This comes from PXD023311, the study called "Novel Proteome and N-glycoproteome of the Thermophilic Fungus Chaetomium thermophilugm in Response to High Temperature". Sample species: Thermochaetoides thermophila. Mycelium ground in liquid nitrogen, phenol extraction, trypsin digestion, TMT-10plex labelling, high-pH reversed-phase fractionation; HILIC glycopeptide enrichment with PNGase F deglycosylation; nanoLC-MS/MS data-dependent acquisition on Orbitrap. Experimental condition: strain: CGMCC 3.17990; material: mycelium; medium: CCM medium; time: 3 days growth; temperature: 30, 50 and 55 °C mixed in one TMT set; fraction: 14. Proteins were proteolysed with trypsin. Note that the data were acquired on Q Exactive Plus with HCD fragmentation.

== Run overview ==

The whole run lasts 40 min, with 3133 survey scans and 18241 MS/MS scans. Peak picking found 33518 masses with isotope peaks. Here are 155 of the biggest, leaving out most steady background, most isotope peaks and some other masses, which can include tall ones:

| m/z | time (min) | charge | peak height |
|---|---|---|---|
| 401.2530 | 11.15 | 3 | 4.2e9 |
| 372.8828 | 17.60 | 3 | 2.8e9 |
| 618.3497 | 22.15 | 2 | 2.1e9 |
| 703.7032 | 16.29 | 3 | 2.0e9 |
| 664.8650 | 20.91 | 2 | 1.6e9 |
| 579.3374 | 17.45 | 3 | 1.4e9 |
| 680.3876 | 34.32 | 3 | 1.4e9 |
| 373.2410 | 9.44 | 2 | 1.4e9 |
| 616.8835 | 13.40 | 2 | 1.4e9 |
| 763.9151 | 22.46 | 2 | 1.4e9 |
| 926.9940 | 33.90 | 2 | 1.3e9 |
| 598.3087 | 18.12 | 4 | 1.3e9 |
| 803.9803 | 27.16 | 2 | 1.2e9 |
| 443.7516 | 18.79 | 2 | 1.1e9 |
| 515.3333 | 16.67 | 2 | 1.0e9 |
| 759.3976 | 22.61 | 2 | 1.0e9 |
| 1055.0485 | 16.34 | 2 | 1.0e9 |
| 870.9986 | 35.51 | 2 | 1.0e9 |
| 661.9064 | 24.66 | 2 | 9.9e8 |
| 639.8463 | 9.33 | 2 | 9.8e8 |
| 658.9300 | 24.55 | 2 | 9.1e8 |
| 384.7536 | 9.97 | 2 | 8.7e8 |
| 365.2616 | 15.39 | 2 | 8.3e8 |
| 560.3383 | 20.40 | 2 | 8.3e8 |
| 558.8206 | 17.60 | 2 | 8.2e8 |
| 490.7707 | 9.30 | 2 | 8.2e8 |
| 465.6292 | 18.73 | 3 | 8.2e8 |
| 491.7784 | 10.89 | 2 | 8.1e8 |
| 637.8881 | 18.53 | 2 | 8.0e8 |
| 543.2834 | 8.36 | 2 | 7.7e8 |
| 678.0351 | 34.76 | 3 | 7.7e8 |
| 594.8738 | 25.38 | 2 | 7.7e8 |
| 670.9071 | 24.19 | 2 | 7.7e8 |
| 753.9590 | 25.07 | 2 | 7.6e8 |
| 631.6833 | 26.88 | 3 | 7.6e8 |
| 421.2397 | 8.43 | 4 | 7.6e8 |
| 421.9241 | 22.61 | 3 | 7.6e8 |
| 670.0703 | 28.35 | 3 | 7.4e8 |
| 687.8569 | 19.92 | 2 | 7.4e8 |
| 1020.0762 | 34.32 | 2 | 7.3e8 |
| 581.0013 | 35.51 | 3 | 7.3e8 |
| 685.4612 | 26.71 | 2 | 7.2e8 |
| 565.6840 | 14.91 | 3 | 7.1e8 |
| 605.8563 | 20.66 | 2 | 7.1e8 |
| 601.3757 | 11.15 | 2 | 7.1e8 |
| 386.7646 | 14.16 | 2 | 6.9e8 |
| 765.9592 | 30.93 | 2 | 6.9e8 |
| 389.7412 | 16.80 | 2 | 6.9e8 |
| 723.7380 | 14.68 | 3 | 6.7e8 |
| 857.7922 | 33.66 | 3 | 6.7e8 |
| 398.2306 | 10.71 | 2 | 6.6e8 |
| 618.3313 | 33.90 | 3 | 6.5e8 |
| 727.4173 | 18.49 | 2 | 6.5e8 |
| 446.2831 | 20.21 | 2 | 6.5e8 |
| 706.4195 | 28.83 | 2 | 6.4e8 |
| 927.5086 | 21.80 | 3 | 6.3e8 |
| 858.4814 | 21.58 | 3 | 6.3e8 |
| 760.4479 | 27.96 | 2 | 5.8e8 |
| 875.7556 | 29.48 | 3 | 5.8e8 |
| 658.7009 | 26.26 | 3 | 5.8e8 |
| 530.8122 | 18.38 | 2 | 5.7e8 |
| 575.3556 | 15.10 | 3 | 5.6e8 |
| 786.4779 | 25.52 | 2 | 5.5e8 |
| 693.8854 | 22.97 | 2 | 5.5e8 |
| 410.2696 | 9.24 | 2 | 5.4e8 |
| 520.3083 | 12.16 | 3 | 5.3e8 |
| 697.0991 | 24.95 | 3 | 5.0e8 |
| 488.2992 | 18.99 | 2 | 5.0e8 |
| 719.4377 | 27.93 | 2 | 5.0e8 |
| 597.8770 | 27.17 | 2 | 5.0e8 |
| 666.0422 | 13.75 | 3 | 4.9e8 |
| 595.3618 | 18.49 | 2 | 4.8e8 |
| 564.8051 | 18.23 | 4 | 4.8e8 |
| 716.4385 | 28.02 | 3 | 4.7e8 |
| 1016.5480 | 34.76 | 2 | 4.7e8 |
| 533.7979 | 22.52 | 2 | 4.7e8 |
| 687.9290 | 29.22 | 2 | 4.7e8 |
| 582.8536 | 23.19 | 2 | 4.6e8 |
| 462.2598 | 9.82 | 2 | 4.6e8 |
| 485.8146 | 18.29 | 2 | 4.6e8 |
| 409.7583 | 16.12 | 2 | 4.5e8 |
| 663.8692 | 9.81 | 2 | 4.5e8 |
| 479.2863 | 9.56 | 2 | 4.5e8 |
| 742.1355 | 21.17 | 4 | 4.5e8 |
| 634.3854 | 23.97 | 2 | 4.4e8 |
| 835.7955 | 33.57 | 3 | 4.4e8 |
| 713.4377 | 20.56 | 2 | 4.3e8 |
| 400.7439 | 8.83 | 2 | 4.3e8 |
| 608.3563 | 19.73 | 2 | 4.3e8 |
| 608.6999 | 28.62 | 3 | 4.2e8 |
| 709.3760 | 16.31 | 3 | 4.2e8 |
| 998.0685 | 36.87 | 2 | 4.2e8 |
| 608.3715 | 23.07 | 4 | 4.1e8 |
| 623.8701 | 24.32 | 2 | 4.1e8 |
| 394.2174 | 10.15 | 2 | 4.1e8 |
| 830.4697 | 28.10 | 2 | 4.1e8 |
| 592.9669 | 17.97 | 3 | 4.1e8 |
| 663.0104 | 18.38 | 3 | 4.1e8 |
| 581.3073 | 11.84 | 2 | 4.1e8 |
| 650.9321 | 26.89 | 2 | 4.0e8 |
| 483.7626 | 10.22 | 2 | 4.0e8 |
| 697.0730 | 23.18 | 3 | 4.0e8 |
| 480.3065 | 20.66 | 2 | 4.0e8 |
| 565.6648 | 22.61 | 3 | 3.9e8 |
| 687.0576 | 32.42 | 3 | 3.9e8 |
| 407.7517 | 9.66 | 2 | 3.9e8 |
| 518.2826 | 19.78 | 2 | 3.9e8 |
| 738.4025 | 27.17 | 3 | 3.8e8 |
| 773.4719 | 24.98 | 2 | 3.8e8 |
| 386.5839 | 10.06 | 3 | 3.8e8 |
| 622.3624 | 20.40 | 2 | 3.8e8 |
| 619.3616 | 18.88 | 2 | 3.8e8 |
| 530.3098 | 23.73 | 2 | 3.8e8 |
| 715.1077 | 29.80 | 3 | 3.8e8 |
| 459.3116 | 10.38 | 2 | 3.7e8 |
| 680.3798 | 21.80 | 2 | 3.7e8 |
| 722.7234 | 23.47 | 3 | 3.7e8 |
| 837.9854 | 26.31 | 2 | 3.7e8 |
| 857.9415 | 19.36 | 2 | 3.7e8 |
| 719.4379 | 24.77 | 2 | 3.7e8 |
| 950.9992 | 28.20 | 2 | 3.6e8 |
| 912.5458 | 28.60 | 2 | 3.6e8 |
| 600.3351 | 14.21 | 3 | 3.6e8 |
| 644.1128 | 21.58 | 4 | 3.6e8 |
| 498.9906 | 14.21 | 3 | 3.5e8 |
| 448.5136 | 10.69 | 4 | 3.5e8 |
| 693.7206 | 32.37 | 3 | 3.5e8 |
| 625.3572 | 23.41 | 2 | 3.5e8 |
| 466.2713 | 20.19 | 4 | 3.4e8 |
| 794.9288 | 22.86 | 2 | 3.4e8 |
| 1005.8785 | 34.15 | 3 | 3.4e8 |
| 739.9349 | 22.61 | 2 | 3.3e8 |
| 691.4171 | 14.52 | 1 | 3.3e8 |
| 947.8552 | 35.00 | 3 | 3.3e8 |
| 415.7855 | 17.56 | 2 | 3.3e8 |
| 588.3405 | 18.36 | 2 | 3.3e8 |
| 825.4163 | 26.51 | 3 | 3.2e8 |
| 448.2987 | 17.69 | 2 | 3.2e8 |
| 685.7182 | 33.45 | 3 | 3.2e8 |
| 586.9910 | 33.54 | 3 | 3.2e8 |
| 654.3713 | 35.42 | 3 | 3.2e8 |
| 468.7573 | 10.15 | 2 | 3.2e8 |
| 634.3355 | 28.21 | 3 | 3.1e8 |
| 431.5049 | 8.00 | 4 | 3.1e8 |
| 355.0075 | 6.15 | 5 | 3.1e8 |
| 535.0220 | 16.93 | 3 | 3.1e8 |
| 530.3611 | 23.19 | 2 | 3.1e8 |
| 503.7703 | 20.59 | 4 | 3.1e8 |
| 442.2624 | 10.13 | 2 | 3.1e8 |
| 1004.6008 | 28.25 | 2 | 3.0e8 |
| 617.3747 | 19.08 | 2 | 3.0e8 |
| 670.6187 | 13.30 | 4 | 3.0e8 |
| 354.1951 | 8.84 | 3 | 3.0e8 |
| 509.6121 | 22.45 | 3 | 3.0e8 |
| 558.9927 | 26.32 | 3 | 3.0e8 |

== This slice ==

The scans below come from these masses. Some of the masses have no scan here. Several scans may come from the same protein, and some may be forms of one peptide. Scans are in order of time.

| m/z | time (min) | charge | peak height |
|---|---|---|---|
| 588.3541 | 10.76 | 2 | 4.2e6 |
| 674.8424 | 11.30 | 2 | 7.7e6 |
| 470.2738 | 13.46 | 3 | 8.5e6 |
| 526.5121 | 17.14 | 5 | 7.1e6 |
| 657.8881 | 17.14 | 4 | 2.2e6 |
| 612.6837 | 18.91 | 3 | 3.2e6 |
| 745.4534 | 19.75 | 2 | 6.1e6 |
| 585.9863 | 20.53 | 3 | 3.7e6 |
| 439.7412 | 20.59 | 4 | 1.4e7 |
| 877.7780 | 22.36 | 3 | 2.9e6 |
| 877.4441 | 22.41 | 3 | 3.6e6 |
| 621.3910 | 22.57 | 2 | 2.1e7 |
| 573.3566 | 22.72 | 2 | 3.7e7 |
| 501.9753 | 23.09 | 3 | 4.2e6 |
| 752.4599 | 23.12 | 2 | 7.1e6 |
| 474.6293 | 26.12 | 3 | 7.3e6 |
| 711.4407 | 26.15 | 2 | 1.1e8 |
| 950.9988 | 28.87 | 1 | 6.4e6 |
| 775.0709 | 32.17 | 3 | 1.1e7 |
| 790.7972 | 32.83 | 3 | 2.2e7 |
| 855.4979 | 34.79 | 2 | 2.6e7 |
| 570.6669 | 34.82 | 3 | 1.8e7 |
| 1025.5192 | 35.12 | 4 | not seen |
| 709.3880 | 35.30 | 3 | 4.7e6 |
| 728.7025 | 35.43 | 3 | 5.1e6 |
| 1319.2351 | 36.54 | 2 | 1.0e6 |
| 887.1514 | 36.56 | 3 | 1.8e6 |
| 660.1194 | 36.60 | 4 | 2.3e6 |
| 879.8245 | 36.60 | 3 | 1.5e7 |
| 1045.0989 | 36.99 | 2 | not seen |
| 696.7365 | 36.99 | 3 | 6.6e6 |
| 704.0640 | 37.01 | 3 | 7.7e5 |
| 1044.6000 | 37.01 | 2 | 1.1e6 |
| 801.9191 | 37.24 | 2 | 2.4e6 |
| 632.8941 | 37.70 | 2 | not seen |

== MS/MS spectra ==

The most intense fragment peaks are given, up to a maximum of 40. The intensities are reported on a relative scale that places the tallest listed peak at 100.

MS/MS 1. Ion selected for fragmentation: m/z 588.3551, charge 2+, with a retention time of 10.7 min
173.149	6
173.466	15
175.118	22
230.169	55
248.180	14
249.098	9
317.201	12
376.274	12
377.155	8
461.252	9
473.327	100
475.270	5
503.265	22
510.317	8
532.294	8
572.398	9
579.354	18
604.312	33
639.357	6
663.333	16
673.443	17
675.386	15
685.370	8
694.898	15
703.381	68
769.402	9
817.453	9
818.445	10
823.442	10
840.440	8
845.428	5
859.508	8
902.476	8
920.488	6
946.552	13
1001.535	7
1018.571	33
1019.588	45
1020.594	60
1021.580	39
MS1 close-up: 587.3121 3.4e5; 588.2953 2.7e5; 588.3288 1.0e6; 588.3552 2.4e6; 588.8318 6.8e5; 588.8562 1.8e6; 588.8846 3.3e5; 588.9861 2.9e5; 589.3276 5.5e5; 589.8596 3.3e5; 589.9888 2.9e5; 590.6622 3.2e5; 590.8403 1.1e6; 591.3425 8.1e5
Peak identities: 230.169 tag ion | 317.201 b1 | 376.274 y1 | 473.327 y2 | 475.270 a3 | 503.265 b3 | 572.398 y3 | 579.354 parent-H2O++ | 604.312 b4 | 673.443 y4 | 675.386 a5 | 685.370 b5-H2O | 703.381 b5 | 859.508 y6
Hits:
#1 [TMT6plex]-SGETVPK[TMT6plex] 0.99
Further peaks fit a co-eluting peptide: [TMT6plex]-APQGEGAPPSPGPVNR, charge 3, m/z 587.31; its peaks: 175.118 y1 | 639.357 y6 | 769.402 b6 | 823.442 y8 | 840.440 b7 | 920.488 y9

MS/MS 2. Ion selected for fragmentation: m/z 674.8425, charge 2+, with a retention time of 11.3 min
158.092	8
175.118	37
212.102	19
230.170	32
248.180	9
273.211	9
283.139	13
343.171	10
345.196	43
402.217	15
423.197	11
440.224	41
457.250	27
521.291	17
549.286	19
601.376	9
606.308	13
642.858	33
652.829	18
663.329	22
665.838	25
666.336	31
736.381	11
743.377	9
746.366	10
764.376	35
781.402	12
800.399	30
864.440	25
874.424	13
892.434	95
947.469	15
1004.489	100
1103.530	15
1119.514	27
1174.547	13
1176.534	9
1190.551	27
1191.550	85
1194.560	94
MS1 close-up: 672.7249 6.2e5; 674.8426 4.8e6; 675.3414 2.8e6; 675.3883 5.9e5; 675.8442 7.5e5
Peak identities: 158.092 y1-NH3 | 175.118 y1 | 212.102 internal-PN | 230.170 tag ion | 283.139 internal-PNA | 343.171 y3-NH3 | 345.196 b1 | 402.217 b2 | 440.224 y4-NH3 | 457.250 y4 | 521.291 a3 | 549.286 b3 | 606.308 b4 | 663.329 b5 | 665.838 parent-H2O++ | 666.336 parent-H2O++ M+1 | 736.381 a6 | 743.377 y7 | 746.366 b6-H2O | 764.376 b6 | 800.399 y8 | 864.440 a7 | 874.424 b7-H2O | 892.434 b7 | 947.469 y9 | 1004.489 y10 | 1103.530 b9
Hits:
#1 [TMT6plex]-DGFGGTQPNAR 0.99

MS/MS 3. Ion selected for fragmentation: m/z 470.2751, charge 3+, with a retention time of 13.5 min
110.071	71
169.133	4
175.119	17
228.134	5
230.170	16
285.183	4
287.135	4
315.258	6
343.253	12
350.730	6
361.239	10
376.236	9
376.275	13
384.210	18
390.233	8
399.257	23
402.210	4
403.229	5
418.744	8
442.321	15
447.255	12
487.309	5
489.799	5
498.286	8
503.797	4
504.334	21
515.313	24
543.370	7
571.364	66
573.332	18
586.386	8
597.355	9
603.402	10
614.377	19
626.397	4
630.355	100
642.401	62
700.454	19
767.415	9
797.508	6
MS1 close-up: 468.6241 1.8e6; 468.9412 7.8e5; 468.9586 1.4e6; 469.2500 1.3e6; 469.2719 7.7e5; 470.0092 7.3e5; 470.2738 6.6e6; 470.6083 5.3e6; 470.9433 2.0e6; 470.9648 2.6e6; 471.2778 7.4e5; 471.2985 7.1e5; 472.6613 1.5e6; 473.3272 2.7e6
Peak identities: 110.071 imm H | 175.119 y1 | 228.134 internal-GGL | 230.170 tag ion | 287.135 y2-NH3 | 315.258 a1 | 343.253 b1 | 384.210 y7++ | 390.233 b5++ | 403.229 y3 | 418.744 b6++ | 442.321 b2 | 447.255 b7++ | 503.797 b8++ | 543.370 a3 | 571.364 b3 | 573.332 y5 | 630.355 y6 | 642.401 b4 | 767.415 y7
Hits:
#1 [TMT6plex]-IVEAHGGLVER 0.99

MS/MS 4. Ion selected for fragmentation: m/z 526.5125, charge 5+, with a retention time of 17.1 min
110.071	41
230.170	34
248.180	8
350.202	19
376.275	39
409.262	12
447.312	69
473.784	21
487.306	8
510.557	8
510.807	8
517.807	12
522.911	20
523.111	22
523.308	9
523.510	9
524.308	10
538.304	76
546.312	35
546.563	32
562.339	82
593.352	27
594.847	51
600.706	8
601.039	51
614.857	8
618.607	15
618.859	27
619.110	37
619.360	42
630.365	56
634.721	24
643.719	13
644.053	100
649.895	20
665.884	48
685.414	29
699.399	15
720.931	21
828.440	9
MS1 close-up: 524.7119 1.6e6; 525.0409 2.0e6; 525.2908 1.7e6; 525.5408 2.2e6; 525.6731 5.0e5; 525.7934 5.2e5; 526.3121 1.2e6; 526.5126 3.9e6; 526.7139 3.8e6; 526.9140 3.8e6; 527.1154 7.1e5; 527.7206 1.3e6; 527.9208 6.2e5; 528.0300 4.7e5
Peak identities: 110.071 imm H | 230.170 tag ion | 350.202 y4++ | 376.275 y1 | 409.262 b3++ | 447.312 y2 | 473.784 b4++ | 487.306 internal-K[TMT6plex]E | 522.911 parent-H2O^5 | 523.111 parent-NH3^5 | 523.308 parent-NH3^5 M+1 | 523.510 parent-NH3^5 M+2 | 538.304 b5++ | 562.339 y3 | 593.352 y6++ | 594.847 b6++ | 601.039 b10+++ | 630.365 b7++ | 644.053 b11+++ | 649.895 y7++ | 665.884 b8++ | 685.414 y8++ | 699.399 y4 | 720.931 y9++ | 828.440 y5
Hits:
#1 [TMT6plex]-ETK[TMT6plex]EELAALK[TMT6plex]EHDAK[TMT6plex] 0.99

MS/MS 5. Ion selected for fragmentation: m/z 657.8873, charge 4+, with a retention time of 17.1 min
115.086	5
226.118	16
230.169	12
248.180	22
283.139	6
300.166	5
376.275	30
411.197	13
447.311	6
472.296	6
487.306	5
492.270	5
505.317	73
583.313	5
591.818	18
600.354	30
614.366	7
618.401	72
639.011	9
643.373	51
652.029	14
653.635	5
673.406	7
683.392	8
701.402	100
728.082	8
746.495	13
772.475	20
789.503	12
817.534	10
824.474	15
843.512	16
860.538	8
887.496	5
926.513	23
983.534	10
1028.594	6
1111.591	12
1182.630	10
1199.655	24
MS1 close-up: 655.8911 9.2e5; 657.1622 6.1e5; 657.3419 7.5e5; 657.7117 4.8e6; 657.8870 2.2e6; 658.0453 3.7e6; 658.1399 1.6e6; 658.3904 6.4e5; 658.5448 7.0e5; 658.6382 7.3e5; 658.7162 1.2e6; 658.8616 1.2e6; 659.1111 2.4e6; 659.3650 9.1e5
Peak identities: 230.169 tag ion | 376.275 y1 | 447.311 y2 | 653.635 parent-NH3++++ | 728.082 b13+++ | 817.534 b3
Hits:
#1 [TMT6plex]-ETK[TMT6plex]EELAALK[TMT6plex]EHDAK[TMT6plex] 0.60

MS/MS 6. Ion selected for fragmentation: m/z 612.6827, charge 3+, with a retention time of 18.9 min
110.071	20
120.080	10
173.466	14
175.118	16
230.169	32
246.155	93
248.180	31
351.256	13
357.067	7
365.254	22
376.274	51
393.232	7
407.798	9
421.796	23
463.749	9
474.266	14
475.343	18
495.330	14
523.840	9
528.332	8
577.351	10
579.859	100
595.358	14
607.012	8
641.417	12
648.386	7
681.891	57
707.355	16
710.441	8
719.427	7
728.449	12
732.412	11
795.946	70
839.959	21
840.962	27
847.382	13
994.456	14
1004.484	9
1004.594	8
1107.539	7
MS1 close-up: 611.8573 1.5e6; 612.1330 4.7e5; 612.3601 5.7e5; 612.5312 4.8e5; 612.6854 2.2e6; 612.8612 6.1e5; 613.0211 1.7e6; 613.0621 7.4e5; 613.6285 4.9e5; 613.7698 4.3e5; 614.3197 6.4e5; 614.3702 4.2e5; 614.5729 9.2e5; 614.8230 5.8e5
Peak identities: 120.080 imm F | 175.118 y1 | 230.169 tag ion | 246.155 y2 | 365.254 b3++ | 421.796 b4++ | 474.266 y4 | 495.330 b5++ | 523.840 b6++ | 607.012 parent-NH3+++ | 681.891 b9++ | 795.946 b11++ | 847.382 y8 | 994.456 y9 | 1107.539 y10
Hits:
#1 [TMT6plex]-K[TMT6plex]AALFGSNDIDAR 0.99

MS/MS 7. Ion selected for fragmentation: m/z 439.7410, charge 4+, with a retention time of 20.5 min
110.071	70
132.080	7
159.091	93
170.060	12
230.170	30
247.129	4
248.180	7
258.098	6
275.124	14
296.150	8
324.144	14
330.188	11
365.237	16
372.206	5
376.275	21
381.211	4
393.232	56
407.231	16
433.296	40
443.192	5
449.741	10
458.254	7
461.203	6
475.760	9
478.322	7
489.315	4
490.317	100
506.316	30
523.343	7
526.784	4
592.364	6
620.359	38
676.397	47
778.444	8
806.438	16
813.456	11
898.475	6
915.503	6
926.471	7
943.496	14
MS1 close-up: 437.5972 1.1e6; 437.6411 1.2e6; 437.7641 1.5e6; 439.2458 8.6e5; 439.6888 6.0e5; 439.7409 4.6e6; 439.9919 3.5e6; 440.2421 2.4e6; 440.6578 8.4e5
Peak identities: 110.071 imm H | 159.091 imm W | 230.170 tag ion | 247.129 internal-HH-CO | 275.124 internal-HH | 296.150 internal-WH-CO | 324.144 internal-WH | 330.188 y4-NH3++ | 365.237 a1 | 376.275 y1 | 393.232 b1 | 407.231 y5++ | 433.296 y2 | 461.203 internal-WHH | 475.760 y6++ | 478.322 a2 | 490.317 y3 | 506.316 b2 | 592.364 a3 | 620.359 b3 | 676.397 y4 | 778.444 a4 | 806.438 b4 | 813.456 y5 | 915.503 a5 | 926.471 b5-NH3 | 943.496 b5
Hits:
#1 [TMT6plex]-YLNWHHWGGK[TMT6plex] 0.99

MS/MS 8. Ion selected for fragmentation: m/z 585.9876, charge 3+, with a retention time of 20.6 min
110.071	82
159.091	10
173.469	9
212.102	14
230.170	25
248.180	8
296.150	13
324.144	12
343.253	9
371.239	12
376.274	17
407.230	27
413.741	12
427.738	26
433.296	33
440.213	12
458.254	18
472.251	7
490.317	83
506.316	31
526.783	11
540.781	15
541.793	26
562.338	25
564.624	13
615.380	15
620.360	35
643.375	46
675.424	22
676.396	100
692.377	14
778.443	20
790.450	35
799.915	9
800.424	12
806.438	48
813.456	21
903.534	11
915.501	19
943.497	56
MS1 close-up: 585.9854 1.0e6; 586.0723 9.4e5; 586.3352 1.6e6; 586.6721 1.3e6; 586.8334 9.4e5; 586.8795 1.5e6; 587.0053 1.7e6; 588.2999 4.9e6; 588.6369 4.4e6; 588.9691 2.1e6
Same neutral mass as scan 7, in a different charge state and at about the same time. Recurring here: that scan's b4, b5, y1, y2, y3, y4, y5 and y5++.
Peak identities: 110.071 imm H | 159.091 imm W | 230.170 tag ion | 296.150 internal-WH-CO | 324.144 internal-WH | 376.274 y1 | 407.230 y5++ | 433.296 y2 | 472.251 b5++ | 490.317 y3 | 506.316 b2 | 540.781 b6++ | 620.360 b3 | 676.396 y4 | 778.443 a4 | 806.438 b4 | 813.456 y5 | 915.501 a5 | 943.497 b5
Hits:
#1 [TMT6plex]-YLNWHHWGGK[TMT6plex] 0.98

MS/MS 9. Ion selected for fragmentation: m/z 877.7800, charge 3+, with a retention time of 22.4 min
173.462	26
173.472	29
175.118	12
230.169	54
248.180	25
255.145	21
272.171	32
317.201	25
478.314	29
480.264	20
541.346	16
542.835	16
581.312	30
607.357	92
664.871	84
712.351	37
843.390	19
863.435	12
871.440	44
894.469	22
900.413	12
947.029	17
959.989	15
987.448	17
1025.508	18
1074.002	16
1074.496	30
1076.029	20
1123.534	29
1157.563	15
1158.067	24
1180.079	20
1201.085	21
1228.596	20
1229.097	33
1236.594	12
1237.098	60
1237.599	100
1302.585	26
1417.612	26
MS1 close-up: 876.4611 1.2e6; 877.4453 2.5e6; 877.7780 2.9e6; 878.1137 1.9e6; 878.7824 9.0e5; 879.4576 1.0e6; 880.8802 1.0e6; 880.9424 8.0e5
Peak identities: 175.118 y1 | 230.169 tag ion | 255.145 y2-NH3 | 272.171 y2 | 317.201 b1 | 478.314 y7++ | 480.264 b2 | 541.346 y5 | 542.835 y8++ | 581.312 b3 | 607.357 y9++ | 664.871 y10++ | 712.351 b4 | 843.390 b5 | 871.440 parent-H2O+++ | 894.469 y15++ | 900.413 b6 | 959.989 y16++ | 987.448 b7 | 1025.508 y17++ | 1074.002 b16++ | 1074.496 b16++ M+1 | 1076.029 y18++ | 1123.534 b17++ | 1157.563 y19++ | 1158.067 y19++ M+1 | 1180.079 b18++ | 1228.596 b19++ | 1229.097 b19++ M+1 | 1302.585 b10 | 1417.612 b11
Hits:
#1 [TMT6plex]-SYTMMGSSIDDEEGK[TMT6plex]GVIPR via the M+1 peak 0.99

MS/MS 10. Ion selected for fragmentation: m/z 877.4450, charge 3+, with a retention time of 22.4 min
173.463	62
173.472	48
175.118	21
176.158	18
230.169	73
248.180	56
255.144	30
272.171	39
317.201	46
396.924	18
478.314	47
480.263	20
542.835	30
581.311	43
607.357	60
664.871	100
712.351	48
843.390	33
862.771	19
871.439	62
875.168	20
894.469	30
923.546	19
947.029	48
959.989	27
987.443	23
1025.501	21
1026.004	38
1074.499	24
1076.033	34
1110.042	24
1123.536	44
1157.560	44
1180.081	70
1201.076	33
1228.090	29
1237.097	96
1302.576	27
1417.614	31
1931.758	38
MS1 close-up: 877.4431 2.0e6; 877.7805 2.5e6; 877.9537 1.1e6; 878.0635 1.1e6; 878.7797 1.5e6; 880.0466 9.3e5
Peak identities: 175.118 y1 | 230.169 tag ion | 255.144 y2-NH3 | 272.171 y2 | 317.201 b1 | 478.314 y7++ | 480.263 b2 | 542.835 y8++ | 581.311 b3 | 607.357 y9++ | 664.871 y10++ | 712.351 b4 | 843.390 b5 | 871.439 parent-H2O+++ | 894.469 y15++ | 959.989 y16++ | 987.443 b7 | 1025.501 y17++ | 1026.004 y17++ M+1 | 1076.033 y18++ | 1123.536 b17++ | 1157.560 y19++ | 1180.081 b18++ | 1302.576 b10 | 1417.614 b11
Hits:
#1 [TMT6plex]-SYTMMGSSIDDEEGK[TMT6plex]GVIPR 0.99

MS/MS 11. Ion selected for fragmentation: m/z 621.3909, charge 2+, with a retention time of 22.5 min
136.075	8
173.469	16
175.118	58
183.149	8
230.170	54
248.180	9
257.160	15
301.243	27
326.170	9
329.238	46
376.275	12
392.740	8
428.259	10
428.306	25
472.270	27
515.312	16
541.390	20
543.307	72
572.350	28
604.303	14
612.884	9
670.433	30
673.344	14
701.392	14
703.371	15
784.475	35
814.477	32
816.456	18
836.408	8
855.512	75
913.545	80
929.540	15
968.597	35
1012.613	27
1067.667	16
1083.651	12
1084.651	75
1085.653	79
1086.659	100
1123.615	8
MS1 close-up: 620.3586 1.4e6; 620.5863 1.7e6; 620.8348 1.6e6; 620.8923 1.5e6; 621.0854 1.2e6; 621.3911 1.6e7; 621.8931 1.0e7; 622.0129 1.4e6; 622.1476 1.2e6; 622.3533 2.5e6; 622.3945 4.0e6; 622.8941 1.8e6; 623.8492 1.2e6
Peak identities: 175.118 y1 | 230.170 tag ion | 257.160 y2-NH3 | 301.243 a1 | 329.238 b1 | 428.306 b2 | 541.390 b3 | 572.350 y5 | 612.884 parent-NH3++ | 670.433 b4 | 701.392 y6 | 784.475 b5 | 814.477 y7 | 855.512 b6 | 913.545 y8 | 968.597 b7 | 1067.667 b8
Hits:
#1 [TMT6plex]-VVLENAIVR 0.99

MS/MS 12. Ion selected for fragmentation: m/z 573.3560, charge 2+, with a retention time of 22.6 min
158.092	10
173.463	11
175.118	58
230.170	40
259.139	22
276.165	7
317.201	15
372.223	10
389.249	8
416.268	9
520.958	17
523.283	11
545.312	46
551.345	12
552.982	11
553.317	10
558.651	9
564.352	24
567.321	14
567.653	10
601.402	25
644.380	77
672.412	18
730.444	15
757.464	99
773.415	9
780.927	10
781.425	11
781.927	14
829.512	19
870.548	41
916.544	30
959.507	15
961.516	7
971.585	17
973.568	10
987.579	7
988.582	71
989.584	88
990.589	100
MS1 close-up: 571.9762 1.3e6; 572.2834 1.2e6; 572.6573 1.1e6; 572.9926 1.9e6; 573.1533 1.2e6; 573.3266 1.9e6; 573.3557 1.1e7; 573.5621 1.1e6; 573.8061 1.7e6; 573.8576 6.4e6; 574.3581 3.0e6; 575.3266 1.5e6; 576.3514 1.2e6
Peak identities: 158.092 y1-NH3 | 175.118 y1 | 230.170 tag ion | 259.139 y2-NH3 | 276.165 y2 | 317.201 b1 | 372.223 y3-NH3 | 389.249 y3 | 416.268 b2 | 545.312 b3 | 564.352 parent-H2O++ | 601.402 y5 | 644.380 b4 | 730.444 y6 | 757.464 b5 | 829.512 y7 | 870.548 b6
Hits:
#1 [TMT6plex]-SVEVLLTR 0.99

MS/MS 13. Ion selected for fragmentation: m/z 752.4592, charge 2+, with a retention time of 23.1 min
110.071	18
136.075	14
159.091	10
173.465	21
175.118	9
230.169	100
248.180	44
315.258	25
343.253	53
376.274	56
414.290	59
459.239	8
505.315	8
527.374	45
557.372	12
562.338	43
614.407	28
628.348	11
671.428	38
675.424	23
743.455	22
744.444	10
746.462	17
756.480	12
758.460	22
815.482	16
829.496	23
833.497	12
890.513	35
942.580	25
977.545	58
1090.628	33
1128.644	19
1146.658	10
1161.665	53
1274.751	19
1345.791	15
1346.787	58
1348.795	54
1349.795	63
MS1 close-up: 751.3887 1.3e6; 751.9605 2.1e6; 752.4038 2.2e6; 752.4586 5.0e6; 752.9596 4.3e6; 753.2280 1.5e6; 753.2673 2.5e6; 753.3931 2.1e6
Peak identities: 230.169 tag ion | 315.258 a1 | 343.253 b1 | 376.274 y1 | 414.290 b2 | 505.315 y2 | 527.374 b3 | 562.338 y3 | 614.407 b4 | 671.428 b5 | 675.424 y4 | 743.455 parent-H2O++ | 746.462 y5 | 758.460 b6 | 815.482 y6-H2O | 829.496 b7 | 833.497 y6 | 890.513 y7 | 942.580 b8 | 977.545 y8 | 1090.628 y9 | 1128.644 b10 | 1161.665 y10
Hits:
#1 [TMT6plex]-LALSGSALGEK[TMT6plex] 0.99

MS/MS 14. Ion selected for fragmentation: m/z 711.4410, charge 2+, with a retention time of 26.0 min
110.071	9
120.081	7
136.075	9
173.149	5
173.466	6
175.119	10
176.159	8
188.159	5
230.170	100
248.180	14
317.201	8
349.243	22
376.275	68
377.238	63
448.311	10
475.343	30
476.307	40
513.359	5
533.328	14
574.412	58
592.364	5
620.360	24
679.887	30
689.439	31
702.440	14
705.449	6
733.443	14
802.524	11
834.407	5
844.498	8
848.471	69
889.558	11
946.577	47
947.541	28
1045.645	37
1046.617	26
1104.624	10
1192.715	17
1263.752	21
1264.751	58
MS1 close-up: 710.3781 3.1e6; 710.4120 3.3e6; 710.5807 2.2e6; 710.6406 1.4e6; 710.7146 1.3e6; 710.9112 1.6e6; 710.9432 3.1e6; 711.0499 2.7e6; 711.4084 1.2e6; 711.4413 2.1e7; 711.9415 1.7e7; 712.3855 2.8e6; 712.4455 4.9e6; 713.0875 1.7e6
Peak identities: 120.081 imm F | 230.170 tag ion | 349.243 a1 | 376.275 y1 | 377.238 b1 | 448.311 a2 | 475.343 y2 | 476.307 b2 | 533.328 b3 | 574.412 y3 | 592.364 a4 | 620.360 b4 | 689.439 y4 | 702.440 parent-H2O++ | 705.449 a5 | 733.443 b5 | 802.524 y5 | 848.471 b6 | 889.558 y6 | 946.577 y7 | 947.541 b7 | 1045.645 y8 | 1046.617 b8
Hits:
#1 [TMT6plex]-FVGSIDVVK[TMT6plex] 0.99

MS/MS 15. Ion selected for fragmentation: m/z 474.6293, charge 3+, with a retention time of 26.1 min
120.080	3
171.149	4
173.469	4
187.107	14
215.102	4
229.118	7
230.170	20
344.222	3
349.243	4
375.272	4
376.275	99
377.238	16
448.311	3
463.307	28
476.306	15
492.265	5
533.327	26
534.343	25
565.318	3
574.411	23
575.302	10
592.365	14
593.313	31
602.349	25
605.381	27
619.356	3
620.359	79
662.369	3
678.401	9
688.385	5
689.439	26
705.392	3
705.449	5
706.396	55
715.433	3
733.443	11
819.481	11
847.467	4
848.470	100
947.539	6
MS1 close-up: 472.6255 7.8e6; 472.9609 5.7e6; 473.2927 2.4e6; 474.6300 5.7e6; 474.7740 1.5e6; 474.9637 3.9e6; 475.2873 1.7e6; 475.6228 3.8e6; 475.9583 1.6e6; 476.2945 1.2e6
The same neutral mass as scan 14, in a different charge state and at about the same time. Shared peaks include scan 14's b3, b4, b5, b6, b7, y1, y3 and y4.
Peak identities: 120.080 imm F | 187.107 internal-DV-CO | 215.102 internal-DV | 229.118 internal-ID | 230.170 tag ion | 349.243 a1 | 376.275 y1 | 377.238 b1 | 448.311 a2 | 476.306 b2 | 533.327 b3 | 574.411 y3 | 592.365 a4 | 602.349 b4-H2O | 620.359 b4 | 689.439 y4 | 705.449 a5 | 715.433 b5-H2O | 733.443 b5 | 848.470 b6 | 947.539 b7
Hits:
#1 [TMT6plex]-FVGSIDVVK[TMT6plex] 0.99

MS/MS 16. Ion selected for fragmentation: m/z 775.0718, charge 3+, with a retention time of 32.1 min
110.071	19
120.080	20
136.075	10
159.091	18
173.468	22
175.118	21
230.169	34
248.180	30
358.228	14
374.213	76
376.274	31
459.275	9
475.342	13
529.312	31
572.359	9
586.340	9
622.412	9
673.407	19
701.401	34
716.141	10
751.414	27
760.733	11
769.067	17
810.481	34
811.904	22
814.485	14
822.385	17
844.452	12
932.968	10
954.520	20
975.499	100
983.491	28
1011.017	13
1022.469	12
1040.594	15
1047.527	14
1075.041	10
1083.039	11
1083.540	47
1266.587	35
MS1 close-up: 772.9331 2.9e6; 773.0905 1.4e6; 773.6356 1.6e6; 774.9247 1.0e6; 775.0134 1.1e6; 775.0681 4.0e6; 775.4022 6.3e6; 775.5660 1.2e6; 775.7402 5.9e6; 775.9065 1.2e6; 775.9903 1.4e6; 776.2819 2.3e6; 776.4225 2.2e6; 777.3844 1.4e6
Peak identities: 120.080 imm F | 159.091 imm W | 175.118 y1 | 230.169 tag ion | 358.228 b1 | 374.213 y4 | 459.275 b2 | 529.312 b7++ | 572.359 b3 | 673.407 a4 | 701.401 b4 | 751.414 b11++ | 769.067 parent-H2O+++ | 811.904 y14++ | 814.485 b5 | 822.385 y7 | 844.452 b12++ | 932.968 y16++ | 975.499 b14++ | 983.491 y17++ | 1011.017 b15++ | 1022.469 y9 | 1040.594 b7-NH3 | 1075.041 b17++ | 1266.587 y11
Hits:
#1 [TMT6plex]-QTIEISRPFAEWFDAAGR 0.99

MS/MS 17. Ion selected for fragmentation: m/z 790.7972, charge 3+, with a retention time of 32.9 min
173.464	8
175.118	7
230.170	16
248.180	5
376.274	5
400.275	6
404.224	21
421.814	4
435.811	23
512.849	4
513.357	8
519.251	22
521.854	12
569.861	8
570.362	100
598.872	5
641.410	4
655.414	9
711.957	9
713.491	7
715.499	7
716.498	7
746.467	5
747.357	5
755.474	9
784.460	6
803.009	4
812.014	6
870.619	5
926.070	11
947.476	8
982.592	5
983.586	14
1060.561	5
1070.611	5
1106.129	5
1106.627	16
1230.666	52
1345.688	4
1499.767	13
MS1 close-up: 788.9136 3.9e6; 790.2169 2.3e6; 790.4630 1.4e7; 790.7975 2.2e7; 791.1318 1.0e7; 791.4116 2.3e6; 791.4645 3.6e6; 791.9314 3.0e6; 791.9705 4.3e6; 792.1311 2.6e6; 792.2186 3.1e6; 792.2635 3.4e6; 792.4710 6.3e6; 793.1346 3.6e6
Peak identities: 175.118 y1 | 230.170 tag ion | 400.275 b2 | 404.224 y3 | 435.811 b4++ | 512.849 b6++ | 513.357 b3 | 519.251 y4 | 570.362 b7++ | 598.872 b8++ | 655.414 b9++ | 711.957 b10++ | 746.467 b11-H2O++ | 747.357 y6 | 755.474 b11++ | 784.460 parent-H2O+++ | 803.009 b12-H2O++ | 812.014 b12++ | 870.619 b4 | 926.070 b14++ | 947.476 y8 | 983.586 b15++ | 1060.561 y9 | 1230.666 y11 | 1345.688 y12 | 1499.767 y14
Hits:
#1 [TMT6plex]-GLLK[TMT6plex]PGN[Deamidated]GLLSILDDQTR via the M+1 peak 0.90

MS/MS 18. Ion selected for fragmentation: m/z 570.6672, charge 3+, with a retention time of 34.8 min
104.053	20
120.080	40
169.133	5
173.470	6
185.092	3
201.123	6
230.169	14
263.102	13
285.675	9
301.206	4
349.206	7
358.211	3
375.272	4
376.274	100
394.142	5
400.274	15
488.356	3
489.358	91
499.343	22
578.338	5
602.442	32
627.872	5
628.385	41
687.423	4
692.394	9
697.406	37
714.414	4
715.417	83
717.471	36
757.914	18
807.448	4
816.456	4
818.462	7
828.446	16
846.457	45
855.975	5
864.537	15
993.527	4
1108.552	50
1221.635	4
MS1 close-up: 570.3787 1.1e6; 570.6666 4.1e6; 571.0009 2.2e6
Peak identities: 104.053 imm M | 120.080 imm F | 230.169 tag ion | 263.102 internal-FD | 301.206 b1 | 376.274 y1 | 394.142 internal-MFD | 400.274 b2 | 489.358 y2 | 499.343 b3 | 602.442 y3 | 628.385 b4 | 687.423 a5 | 697.406 b5-H2O | 715.417 b5 | 717.471 y4 | 818.462 a6 | 828.446 b6-H2O | 846.457 b6 | 864.537 y5 | 993.527 b7 | 1108.552 b8 | 1221.635 b9
Hits:
#1 [TMT6plex]-AVVESMFDLIK[TMT6plex] 0.99

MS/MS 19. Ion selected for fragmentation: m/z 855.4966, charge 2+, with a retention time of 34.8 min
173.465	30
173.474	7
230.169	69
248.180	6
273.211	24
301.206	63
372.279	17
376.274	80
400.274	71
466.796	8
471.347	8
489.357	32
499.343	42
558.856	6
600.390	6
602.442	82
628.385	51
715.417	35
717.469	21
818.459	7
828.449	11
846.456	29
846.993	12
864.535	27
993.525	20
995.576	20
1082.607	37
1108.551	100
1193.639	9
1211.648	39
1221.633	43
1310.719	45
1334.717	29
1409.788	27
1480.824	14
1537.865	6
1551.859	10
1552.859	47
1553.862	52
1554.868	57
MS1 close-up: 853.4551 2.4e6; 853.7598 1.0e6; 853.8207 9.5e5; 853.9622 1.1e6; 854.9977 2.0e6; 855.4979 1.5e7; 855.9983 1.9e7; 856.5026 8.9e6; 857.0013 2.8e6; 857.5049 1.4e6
The same neutral mass as scan 18, in a different charge state and at about the same time. The peaks in common include that scan's b7, b8, b9, y1, y2, y3, y4 and y5.
Peak identities: 230.169 tag ion | 273.211 a1 | 301.206 b1 | 372.279 a2 | 376.274 y1 | 400.274 b2 | 471.347 a3 | 489.357 y2 | 499.343 b3 | 600.390 a4 | 602.442 y3 | 628.385 b4 | 715.417 b5 | 717.469 y4 | 818.459 a6 | 828.449 b6-H2O | 846.456 b6 | 864.535 y5 | 993.525 b7 | 995.576 y6 | 1082.607 y7 | 1108.551 b8 | 1193.639 y8-H2O | 1211.648 y8 | 1221.633 b9 | 1310.719 y9 | 1334.717 b10 | 1409.788 y10
Hits:
#1 [TMT6plex]-AVVESMFDLIK[TMT6plex] 0.99

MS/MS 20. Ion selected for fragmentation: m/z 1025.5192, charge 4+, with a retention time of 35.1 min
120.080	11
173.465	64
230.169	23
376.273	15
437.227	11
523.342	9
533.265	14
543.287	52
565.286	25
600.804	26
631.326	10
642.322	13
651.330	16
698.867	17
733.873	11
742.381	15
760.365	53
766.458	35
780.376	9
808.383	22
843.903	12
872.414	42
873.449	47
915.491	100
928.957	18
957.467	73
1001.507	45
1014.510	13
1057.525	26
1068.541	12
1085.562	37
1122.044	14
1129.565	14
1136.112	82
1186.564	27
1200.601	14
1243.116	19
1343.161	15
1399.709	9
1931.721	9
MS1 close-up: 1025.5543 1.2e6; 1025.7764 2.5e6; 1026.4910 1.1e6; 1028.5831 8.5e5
Peak identities: 230.169 tag ion | 533.265 y4 | 543.287 y9++ | 600.804 y10++ | 631.326 b4 | 760.365 b5 | 808.383 y15++ | 843.903 y16++ | 872.414 y17++ | 873.449 b6 | 928.957 y18++ | 957.467 y19++ | 1001.507 b7 | 1057.525 y21++ | 1068.541 y9-NH3 | 1085.562 y9 | 1122.044 y22++ | 1129.565 b8 | 1186.564 y23++ | 1200.601 b9 | 1243.116 y24++ | 1343.161 y26++ | 1399.709 y27++
Hits:
#1 [TMT6plex]-ASNEELQQATLSLLEESLGIGAGPSSSDPALRDEQTR 0.99

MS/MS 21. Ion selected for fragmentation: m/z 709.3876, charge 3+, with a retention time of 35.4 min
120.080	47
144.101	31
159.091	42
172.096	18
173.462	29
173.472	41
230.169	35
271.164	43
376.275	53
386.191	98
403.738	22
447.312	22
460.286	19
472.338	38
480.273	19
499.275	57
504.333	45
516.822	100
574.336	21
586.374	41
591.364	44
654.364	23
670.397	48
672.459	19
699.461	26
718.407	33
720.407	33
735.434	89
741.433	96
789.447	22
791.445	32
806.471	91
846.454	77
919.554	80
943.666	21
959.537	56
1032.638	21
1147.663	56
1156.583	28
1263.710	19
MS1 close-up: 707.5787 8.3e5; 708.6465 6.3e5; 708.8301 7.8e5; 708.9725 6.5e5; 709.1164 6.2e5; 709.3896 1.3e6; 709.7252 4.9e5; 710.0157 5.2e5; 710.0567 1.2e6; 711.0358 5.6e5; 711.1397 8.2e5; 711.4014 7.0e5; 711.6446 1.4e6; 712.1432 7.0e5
Peak identities: 120.080 imm F | 159.091 imm W | 230.169 tag ion | 376.275 y1 | 447.312 y2 | 504.333 y3 | 574.336 y4-NH3 | 591.364 y4 | 720.407 y5 | 791.445 y6 | 846.454 b5 | 959.537 b6
Hits:
#1 [TMT6plex]-TLWTDIFSAAAESGAK[TMT6plex] 0.99

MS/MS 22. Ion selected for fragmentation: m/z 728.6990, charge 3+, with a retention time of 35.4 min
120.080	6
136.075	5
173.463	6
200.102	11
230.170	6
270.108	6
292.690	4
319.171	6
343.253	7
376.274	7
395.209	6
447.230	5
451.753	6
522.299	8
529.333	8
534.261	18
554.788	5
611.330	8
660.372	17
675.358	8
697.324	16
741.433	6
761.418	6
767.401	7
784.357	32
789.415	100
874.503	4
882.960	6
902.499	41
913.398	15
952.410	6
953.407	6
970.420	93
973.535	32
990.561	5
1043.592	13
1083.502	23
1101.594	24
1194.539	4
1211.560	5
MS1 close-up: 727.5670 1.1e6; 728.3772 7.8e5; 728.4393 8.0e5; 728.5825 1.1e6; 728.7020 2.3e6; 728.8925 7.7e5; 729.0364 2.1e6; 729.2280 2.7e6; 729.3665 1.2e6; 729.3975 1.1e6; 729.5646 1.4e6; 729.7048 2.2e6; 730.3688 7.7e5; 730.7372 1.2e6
Peak identities: 136.075 imm Y | 200.102 internal-AQ | 230.170 tag ion | 319.171 y3 | 343.253 b1 | 447.230 y4 | 529.333 b2 | 534.261 y5 | 660.372 b3 | 697.324 y6 | 761.418 a4 | 784.357 y7 | 789.415 b4 | 874.503 a5 | 902.499 b5 | 913.398 y8 | 952.410 y9-H2O | 953.407 y9-H2O M+1 | 970.420 y9 | 973.535 b6 | 1083.502 y10 | 1101.594 b7 | 1194.539 y11-NH3 | 1211.560 y11
Hits:
#1 [TMT6plex]-LWMEIAQLGESYSQSGR 0.99

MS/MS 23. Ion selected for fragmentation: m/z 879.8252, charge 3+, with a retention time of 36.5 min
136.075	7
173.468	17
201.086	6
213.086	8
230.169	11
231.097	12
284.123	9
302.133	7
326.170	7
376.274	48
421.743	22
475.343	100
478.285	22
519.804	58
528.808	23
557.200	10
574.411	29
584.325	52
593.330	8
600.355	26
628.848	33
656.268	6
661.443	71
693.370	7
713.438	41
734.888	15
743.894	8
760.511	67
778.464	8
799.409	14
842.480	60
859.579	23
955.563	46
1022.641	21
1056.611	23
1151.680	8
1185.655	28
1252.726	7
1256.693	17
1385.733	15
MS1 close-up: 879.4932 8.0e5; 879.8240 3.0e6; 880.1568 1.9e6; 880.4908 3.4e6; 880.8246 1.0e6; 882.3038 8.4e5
Peak identities: 136.075 imm Y | 201.086 internal-EA | 213.086 internal-TE-H2O | 230.169 tag ion | 231.097 internal-TE | 284.123 internal-TEA-H2O | 302.133 internal-TEA | 376.274 y1 | 475.343 y2 | 574.411 y3 | 600.355 b4 | 661.443 y4 | 713.438 b5 | 760.511 y5 | 842.480 b6 | 859.579 y6 | 955.563 b7 | 1022.641 y7 | 1056.611 b8 | 1151.680 y8 | 1185.655 b9 | 1252.726 y9 | 1256.693 b10 | 1385.733 b11
Hits:
#1 [TMT6plex]-SSPVIELTEAETEYVVSVVK[TMT6plex] 0.99

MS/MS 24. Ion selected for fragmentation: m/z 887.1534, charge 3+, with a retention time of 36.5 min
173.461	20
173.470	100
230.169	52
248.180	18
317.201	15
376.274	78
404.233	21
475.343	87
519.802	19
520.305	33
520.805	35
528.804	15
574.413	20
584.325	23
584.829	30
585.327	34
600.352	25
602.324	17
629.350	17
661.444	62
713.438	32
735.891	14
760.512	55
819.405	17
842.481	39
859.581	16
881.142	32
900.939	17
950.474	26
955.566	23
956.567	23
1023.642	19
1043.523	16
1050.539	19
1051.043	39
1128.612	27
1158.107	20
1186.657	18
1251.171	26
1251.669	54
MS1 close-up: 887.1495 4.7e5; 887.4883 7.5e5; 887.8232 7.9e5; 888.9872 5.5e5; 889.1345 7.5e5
Relative to scan 23, the neutral mass is about 21.98 Da heavier. Recurring here: that scan's b6, b7, y1, y2, y3, y4, y5 and y6.
Peak identities: 230.169 tag ion | 317.201 b1 | 376.274 y1 | 404.233 b2 | 475.343 y2 | 574.413 y3 | 600.352 b4 | 629.350 y9-NH3++ | 661.444 y4 | 713.438 b5 | 760.512 y5 | 842.481 b6 | 859.581 y6 | 881.142 parent-H2O+++ | 955.566 b7 | 956.567 b7 M+1 | 1128.612 y18++
Hits:
#1 [TMT6plex]-SSPVIELTEAETEYVVSVVK[TMT6plex] + a sodium ion in place of a proton (+21.982 Da) (site open) 0.90

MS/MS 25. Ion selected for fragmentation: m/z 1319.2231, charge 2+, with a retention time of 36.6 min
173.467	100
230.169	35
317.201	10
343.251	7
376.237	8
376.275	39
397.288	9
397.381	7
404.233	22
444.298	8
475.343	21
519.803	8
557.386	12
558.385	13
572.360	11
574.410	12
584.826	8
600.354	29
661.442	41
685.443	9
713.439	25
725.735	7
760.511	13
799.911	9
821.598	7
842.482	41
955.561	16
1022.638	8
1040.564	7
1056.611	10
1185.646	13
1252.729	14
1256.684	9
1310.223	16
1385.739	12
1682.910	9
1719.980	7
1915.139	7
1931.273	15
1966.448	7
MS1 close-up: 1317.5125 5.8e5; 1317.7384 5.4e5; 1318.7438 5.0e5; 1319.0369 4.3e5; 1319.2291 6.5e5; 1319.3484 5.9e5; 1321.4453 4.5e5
Same neutral mass as scan 23, at another charge and at about the same time. Recurring here: scan 23's b11, y1, y2, y3, y4, y5, y7 and y9.
Peak identities: 230.169 tag ion | 317.201 b1 | 376.237 a2 | 376.275 y1 | 404.233 b2 | 475.343 y2 | 557.386 y3-NH3 | 572.360 a4 | 574.410 y3 | 600.354 b4 | 661.442 y4 | 685.443 a5 | 713.439 b5 | 760.511 y5 | 842.482 b6 | 955.561 b7 | 1022.638 y7 | 1056.611 b8 | 1185.646 b9 | 1252.729 y9 | 1256.684 b10 | 1310.223 parent-H2O++ | 1385.739 b11 | 1682.910 y13
Hits:
#1 [TMT6plex]-SSPVIELTEAETEYVVSVVK[TMT6plex] 0.90

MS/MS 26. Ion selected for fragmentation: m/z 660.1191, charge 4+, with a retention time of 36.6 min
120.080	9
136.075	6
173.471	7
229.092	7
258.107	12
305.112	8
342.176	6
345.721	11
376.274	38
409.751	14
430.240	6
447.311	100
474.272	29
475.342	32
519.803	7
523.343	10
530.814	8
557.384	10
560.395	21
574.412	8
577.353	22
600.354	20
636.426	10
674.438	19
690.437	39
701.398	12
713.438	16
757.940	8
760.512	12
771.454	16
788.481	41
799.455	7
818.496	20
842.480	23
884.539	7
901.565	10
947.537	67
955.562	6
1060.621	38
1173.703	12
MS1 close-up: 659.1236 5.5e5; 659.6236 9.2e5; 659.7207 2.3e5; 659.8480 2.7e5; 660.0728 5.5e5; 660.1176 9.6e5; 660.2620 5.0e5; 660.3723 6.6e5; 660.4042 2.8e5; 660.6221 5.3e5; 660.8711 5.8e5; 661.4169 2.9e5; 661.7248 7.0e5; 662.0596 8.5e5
The same neutral mass as scan 23, in a different charge state and at about the same time. Shared peaks include scan 23's b4, b5, b6, b7, y1, y2, y3 and y5.
Peak identities: 136.075 imm Y | 376.274 y1 | 475.342 y2 | 557.384 y3-NH3 | 574.412 y3 | 600.354 b4 | 713.438 b5 | 760.512 y5 | 842.480 b6 | 955.562 b7
Hits:
#1 [TMT6plex]-SSPVIELTEAETEYVVSVVK[TMT6plex] 0.90

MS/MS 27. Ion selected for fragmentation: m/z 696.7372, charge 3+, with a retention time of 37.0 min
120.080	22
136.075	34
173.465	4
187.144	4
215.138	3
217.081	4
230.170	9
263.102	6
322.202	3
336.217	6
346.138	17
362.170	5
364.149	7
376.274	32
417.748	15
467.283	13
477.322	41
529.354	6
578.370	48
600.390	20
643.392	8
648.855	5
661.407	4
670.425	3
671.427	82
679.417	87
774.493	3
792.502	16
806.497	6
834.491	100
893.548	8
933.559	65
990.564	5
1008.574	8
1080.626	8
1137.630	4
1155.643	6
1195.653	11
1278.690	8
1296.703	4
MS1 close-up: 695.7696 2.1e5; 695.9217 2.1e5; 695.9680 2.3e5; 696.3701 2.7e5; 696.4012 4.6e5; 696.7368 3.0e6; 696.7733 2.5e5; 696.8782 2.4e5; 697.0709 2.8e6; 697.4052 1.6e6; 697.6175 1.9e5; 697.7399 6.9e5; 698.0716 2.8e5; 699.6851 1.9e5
Peak identities: 120.080 imm F | 136.075 imm Y | 187.144 internal-TL-CO | 215.138 internal-TL | 217.081 internal-DT | 230.170 tag ion | 263.102 internal-FD | 346.138 internal-FDT-H2O | 362.170 internal-VFD | 364.149 internal-FDT | 376.274 y1 | 477.322 y2 | 529.354 b3 | 578.370 y3 | 600.390 b4 | 661.407 y4-H2O | 671.427 b5 | 679.417 y4 | 774.493 y5-H2O | 792.502 y5 | 806.497 a6 | 834.491 b6 | 893.548 y6 | 933.559 b7 | 990.564 y7-H2O | 1008.574 y7 | 1080.626 b8 | 1137.630 y8-H2O | 1155.643 y8 | 1195.653 b9 | 1278.690 b10-H2O | 1296.703 b10
Hits:
#1 [TMT6plex]-VSLAAYVFDTLTTTK[TMT6plex] 0.99

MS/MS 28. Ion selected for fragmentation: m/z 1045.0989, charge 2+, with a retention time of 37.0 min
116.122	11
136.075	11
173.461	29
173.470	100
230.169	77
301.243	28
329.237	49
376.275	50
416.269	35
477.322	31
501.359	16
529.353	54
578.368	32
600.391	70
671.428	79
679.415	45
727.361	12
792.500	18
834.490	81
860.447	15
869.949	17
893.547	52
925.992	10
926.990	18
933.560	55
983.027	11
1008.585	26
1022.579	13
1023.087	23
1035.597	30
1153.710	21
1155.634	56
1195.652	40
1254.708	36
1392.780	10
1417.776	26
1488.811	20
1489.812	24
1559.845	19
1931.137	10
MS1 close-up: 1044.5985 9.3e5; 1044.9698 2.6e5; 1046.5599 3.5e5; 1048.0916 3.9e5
Peak identities: 136.075 imm Y | 230.169 tag ion | 301.243 a1 | 329.237 b1 | 376.275 y1 | 416.269 b2 | 477.322 y2 | 501.359 a3 | 529.353 b3 | 578.368 y3 | 600.391 b4 | 671.428 b5 | 679.415 y4 | 792.500 y5 | 834.490 b6 | 893.547 y6 | 933.560 b7 | 1035.597 parent-H2O++ | 1155.634 y8 | 1195.652 b9 | 1254.708 y9 | 1417.776 y10 | 1488.811 y11 | 1489.812 y11 M+1 | 1559.845 y12
Hits:
#1 [TMT6plex]-VSLAAYVFDTLTTTK[TMT6plex] via the M+1 peak 0.99

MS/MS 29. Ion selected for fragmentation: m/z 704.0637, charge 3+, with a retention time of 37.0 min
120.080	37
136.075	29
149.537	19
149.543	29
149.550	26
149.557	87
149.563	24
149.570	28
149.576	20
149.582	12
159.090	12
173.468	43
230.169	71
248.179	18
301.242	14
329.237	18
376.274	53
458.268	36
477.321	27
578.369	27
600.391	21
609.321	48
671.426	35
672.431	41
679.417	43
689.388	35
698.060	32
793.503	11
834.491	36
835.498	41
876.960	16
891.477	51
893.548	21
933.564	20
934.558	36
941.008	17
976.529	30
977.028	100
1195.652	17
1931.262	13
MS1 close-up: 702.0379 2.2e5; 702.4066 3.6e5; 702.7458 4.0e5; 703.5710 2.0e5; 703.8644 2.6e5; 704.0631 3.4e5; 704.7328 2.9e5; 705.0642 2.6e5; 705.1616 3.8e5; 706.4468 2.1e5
Compared with scan 27, the neutral mass is about 21.98 Da heavier. Recurring here: that scan's b5, b6, b7, y1, y2, y3, y4 and y6.
Peak identities: 120.080 imm F | 136.075 imm Y | 230.169 tag ion | 301.242 a1 | 329.237 b1 | 376.274 y1 | 477.321 y2 | 578.369 y3 | 600.391 b4 | 671.426 b5 | 679.417 y4 | 698.060 parent-H2O+++ | 834.491 b6 | 891.477 y14++ | 893.548 y6 | 933.564 b7
Hits:
#1 [TMT6plex]-VSLAAYVFDTLTTTK[TMT6plex] with a sodium ion in place of a proton (+21.982 Da); the site is not settled 0.90

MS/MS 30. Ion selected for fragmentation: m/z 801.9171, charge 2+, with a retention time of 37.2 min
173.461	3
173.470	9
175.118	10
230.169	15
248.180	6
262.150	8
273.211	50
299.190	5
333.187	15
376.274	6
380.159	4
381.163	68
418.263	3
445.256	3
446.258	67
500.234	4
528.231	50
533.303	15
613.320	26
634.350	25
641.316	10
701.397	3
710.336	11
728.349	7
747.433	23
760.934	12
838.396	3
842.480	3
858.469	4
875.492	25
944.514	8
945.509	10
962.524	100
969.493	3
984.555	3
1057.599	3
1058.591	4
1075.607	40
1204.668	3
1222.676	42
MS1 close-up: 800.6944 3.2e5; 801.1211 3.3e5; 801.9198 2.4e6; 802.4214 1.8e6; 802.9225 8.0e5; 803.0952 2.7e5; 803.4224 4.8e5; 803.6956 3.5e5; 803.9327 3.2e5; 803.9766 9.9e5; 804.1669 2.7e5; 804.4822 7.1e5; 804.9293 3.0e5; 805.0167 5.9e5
Peak identities: 175.118 y1 | 230.169 tag ion | 262.150 y2 | 333.187 y3 | 381.163 b1 | 500.234 a2 | 528.231 b2 | 533.303 y5 | 613.320 a3 | 634.350 y6 | 641.316 b3 | 710.336 b4-H2O | 728.349 b4 | 747.433 y7 | 838.396 b5-H2O | 858.469 y8-NH3 | 875.492 y8 | 944.514 y9-H2O | 962.524 y9 | 969.493 b6 | 1057.599 y10-H2O | 1075.607 y10 | 1204.668 y11-H2O | 1222.676 y11
Hits:
#1 [TMT6plex]-C[Trioxidation]FISQLTSLASR 0.90

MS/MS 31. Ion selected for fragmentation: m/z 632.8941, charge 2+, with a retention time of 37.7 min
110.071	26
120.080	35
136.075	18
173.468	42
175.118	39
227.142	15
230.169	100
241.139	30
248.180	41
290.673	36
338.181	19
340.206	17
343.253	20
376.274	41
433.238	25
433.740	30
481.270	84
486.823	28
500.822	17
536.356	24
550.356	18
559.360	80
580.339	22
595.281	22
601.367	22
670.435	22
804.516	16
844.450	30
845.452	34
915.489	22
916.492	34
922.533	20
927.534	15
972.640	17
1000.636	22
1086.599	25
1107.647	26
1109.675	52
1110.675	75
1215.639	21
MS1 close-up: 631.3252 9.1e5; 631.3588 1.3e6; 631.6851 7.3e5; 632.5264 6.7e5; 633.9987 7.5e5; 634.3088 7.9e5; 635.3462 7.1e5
Peak identities: nothing assigned
Hits: no confident match

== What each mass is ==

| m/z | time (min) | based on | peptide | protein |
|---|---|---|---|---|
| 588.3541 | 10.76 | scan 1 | [TMT6plex]-SGETVPK[TMT6plex] | Kinesin-like protein (G0S663) |
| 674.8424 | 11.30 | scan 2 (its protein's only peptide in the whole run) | [TMT6plex]-DGFGGTQPNAR | Zinc finger domain-containing protein (G0SCR6) (rests on one peptide) |
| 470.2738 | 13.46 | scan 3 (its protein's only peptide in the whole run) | [TMT6plex]-IVEAHGGLVER | Conserved oligomeric Golgi complex subunit 4 (G0SCB4) (rests on one peptide) |
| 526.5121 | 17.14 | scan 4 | [TMT6plex]-ETK[TMT6plex]EELAALK[TMT6plex]EHDAK[TMT6plex] | Kinesin-like protein (G0S663) |
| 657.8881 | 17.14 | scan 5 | [TMT6plex]-ETK[TMT6plex]EELAALK[TMT6plex]EHDAK[TMT6plex] (uncertain) | Kinesin-like protein (G0S663), if the peptide is right |
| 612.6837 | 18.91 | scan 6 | [TMT6plex]-K[TMT6plex]AALFGSNDIDAR | chitin synthase (G0S3N9) |
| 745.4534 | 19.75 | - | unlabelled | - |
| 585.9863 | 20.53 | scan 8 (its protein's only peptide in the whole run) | [TMT6plex]-YLNWHHWGGK[TMT6plex] | Mitochondrial pyruvate carrier (G0SHQ4) (rests on one peptide) |
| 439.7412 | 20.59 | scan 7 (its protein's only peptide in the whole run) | [TMT6plex]-YLNWHHWGGK[TMT6plex] | Mitochondrial pyruvate carrier (G0SHQ4) (rests on one peptide) |
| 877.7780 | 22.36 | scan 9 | [TMT6plex]-SYTMMGSSIDDEEGK[TMT6plex]GVIPR via the M+1 peak | Kinesin-like protein (G0S663) |
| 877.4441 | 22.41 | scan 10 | [TMT6plex]-SYTMMGSSIDDEEGK[TMT6plex]GVIPR | Kinesin-like protein (G0S663) |
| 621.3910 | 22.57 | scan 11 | [TMT6plex]-VVLENAIVR | Coatomer subunit gamma (G0S125) |
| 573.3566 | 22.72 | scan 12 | [TMT6plex]-SVEVLLTR | Coatomer subunit gamma (G0S125) |
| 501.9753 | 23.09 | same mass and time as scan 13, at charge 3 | [TMT6plex]-LALSGSALGEK[TMT6plex] | chitin synthase (G0S3N9) |
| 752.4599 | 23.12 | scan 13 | [TMT6plex]-LALSGSALGEK[TMT6plex] | chitin synthase (G0S3N9) |
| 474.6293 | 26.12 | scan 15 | [TMT6plex]-FVGSIDVVK[TMT6plex] | Homoserine dehydrogenase (G0S8X8) |
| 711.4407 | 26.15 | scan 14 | [TMT6plex]-FVGSIDVVK[TMT6plex] | Homoserine dehydrogenase (G0S8X8) |
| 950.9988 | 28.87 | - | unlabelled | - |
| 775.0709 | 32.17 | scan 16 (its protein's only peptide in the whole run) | [TMT6plex]-QTIEISRPFAEWFDAAGR | Signal peptidase complex subunit 2 (G0S091) (rests on one peptide) |
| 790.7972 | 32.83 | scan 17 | [TMT6plex]-GLLK[TMT6plex]PGN[Deamidated]GLLSILDDQTR via the M+1 peak | chitin synthase (G0S3N9) |
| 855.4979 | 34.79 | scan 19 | [TMT6plex]-AVVESMFDLIK[TMT6plex] | Coatomer subunit gamma (G0S125) |
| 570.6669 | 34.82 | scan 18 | [TMT6plex]-AVVESMFDLIK[TMT6plex] | Coatomer subunit gamma (G0S125) |
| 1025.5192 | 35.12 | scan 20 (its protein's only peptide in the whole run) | [TMT6plex]-ASNEELQQATLSLLEESLGIGAGPSSSDPALRDEQTR | F-box domain-containing protein (G0SGR3) (rests on one peptide) |
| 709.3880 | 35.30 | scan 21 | [TMT6plex]-TLWTDIFSAAAESGAK[TMT6plex] | Homoserine dehydrogenase (G0S8X8) |
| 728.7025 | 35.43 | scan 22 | [TMT6plex]-LWMEIAQLGESYSQSGR | chitin synthase (G0S3N9) |
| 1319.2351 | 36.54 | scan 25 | [TMT6plex]-SSPVIELTEAETEYVVSVVK[TMT6plex] | Coatomer subunit gamma (G0S125) |
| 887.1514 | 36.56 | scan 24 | [TMT6plex]-SSPVIELTEAETEYVVSVVK[TMT6plex] and a sodium ion in place of a proton (+21.982 Da), position not fixed by the fragments | Coatomer subunit gamma (G0S125) |
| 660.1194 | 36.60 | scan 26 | [TMT6plex]-SSPVIELTEAETEYVVSVVK[TMT6plex] | Coatomer subunit gamma (G0S125) |
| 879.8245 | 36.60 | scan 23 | [TMT6plex]-SSPVIELTEAETEYVVSVVK[TMT6plex] | Coatomer subunit gamma (G0S125) |
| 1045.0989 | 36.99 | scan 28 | [TMT6plex]-VSLAAYVFDTLTTTK[TMT6plex] via the M+1 peak | chitin synthase (G0S3N9) |
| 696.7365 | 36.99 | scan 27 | [TMT6plex]-VSLAAYVFDTLTTTK[TMT6plex] | chitin synthase (G0S3N9) |
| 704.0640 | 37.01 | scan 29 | [TMT6plex]-VSLAAYVFDTLTTTK[TMT6plex], carrying a sodium ion in place of a proton (+21.982 Da) at an undetermined site | chitin synthase (G0S3N9) |
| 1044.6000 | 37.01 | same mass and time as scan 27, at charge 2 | [TMT6plex]-VSLAAYVFDTLTTTK[TMT6plex] | chitin synthase (G0S3N9) |
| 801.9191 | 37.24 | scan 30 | [TMT6plex]-C[Trioxidation]FISQLTSLASR | Homoserine dehydrogenase (G0S8X8) |
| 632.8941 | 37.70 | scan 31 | unlabelled | - |

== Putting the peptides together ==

- Scans 1, 4, 9 and 10: 3 peptides of Kinesin-like protein (CTHT_0034320, G0S663, Chaetomium thermophilum). These scans cover residues 96-115, 376-382 and 470-484 of its 939 residues. Scan 5 may belong here too.
- Scans 6, 13, 17, 22, 27, 28 and 29: 5 peptides of chitin synthase (CTHT_0030070, G0S3N9, Chaetomium thermophilum). These scans cover residues 133-147, 459-476, 770-786 and 810-833 of its 1874 residues.
- Scans 11, 12, 18, 19, 23, 24, 25 and 26: 4 peptides of Coatomer subunit gamma (CTHT_0012100, G0S125, Chaetomium thermophilum). These scans cover residues 433-443, 497-505, 527-534 and 672-691 of its 917 residues.
- Scans 14, 15, 21 and 30: 3 peptides of Homoserine dehydrogenase (CTHT_0043810, G0S8X8, Chaetomium thermophilum). These scans cover residues 20-31, 128-143 and 292-300 of its 366 residues.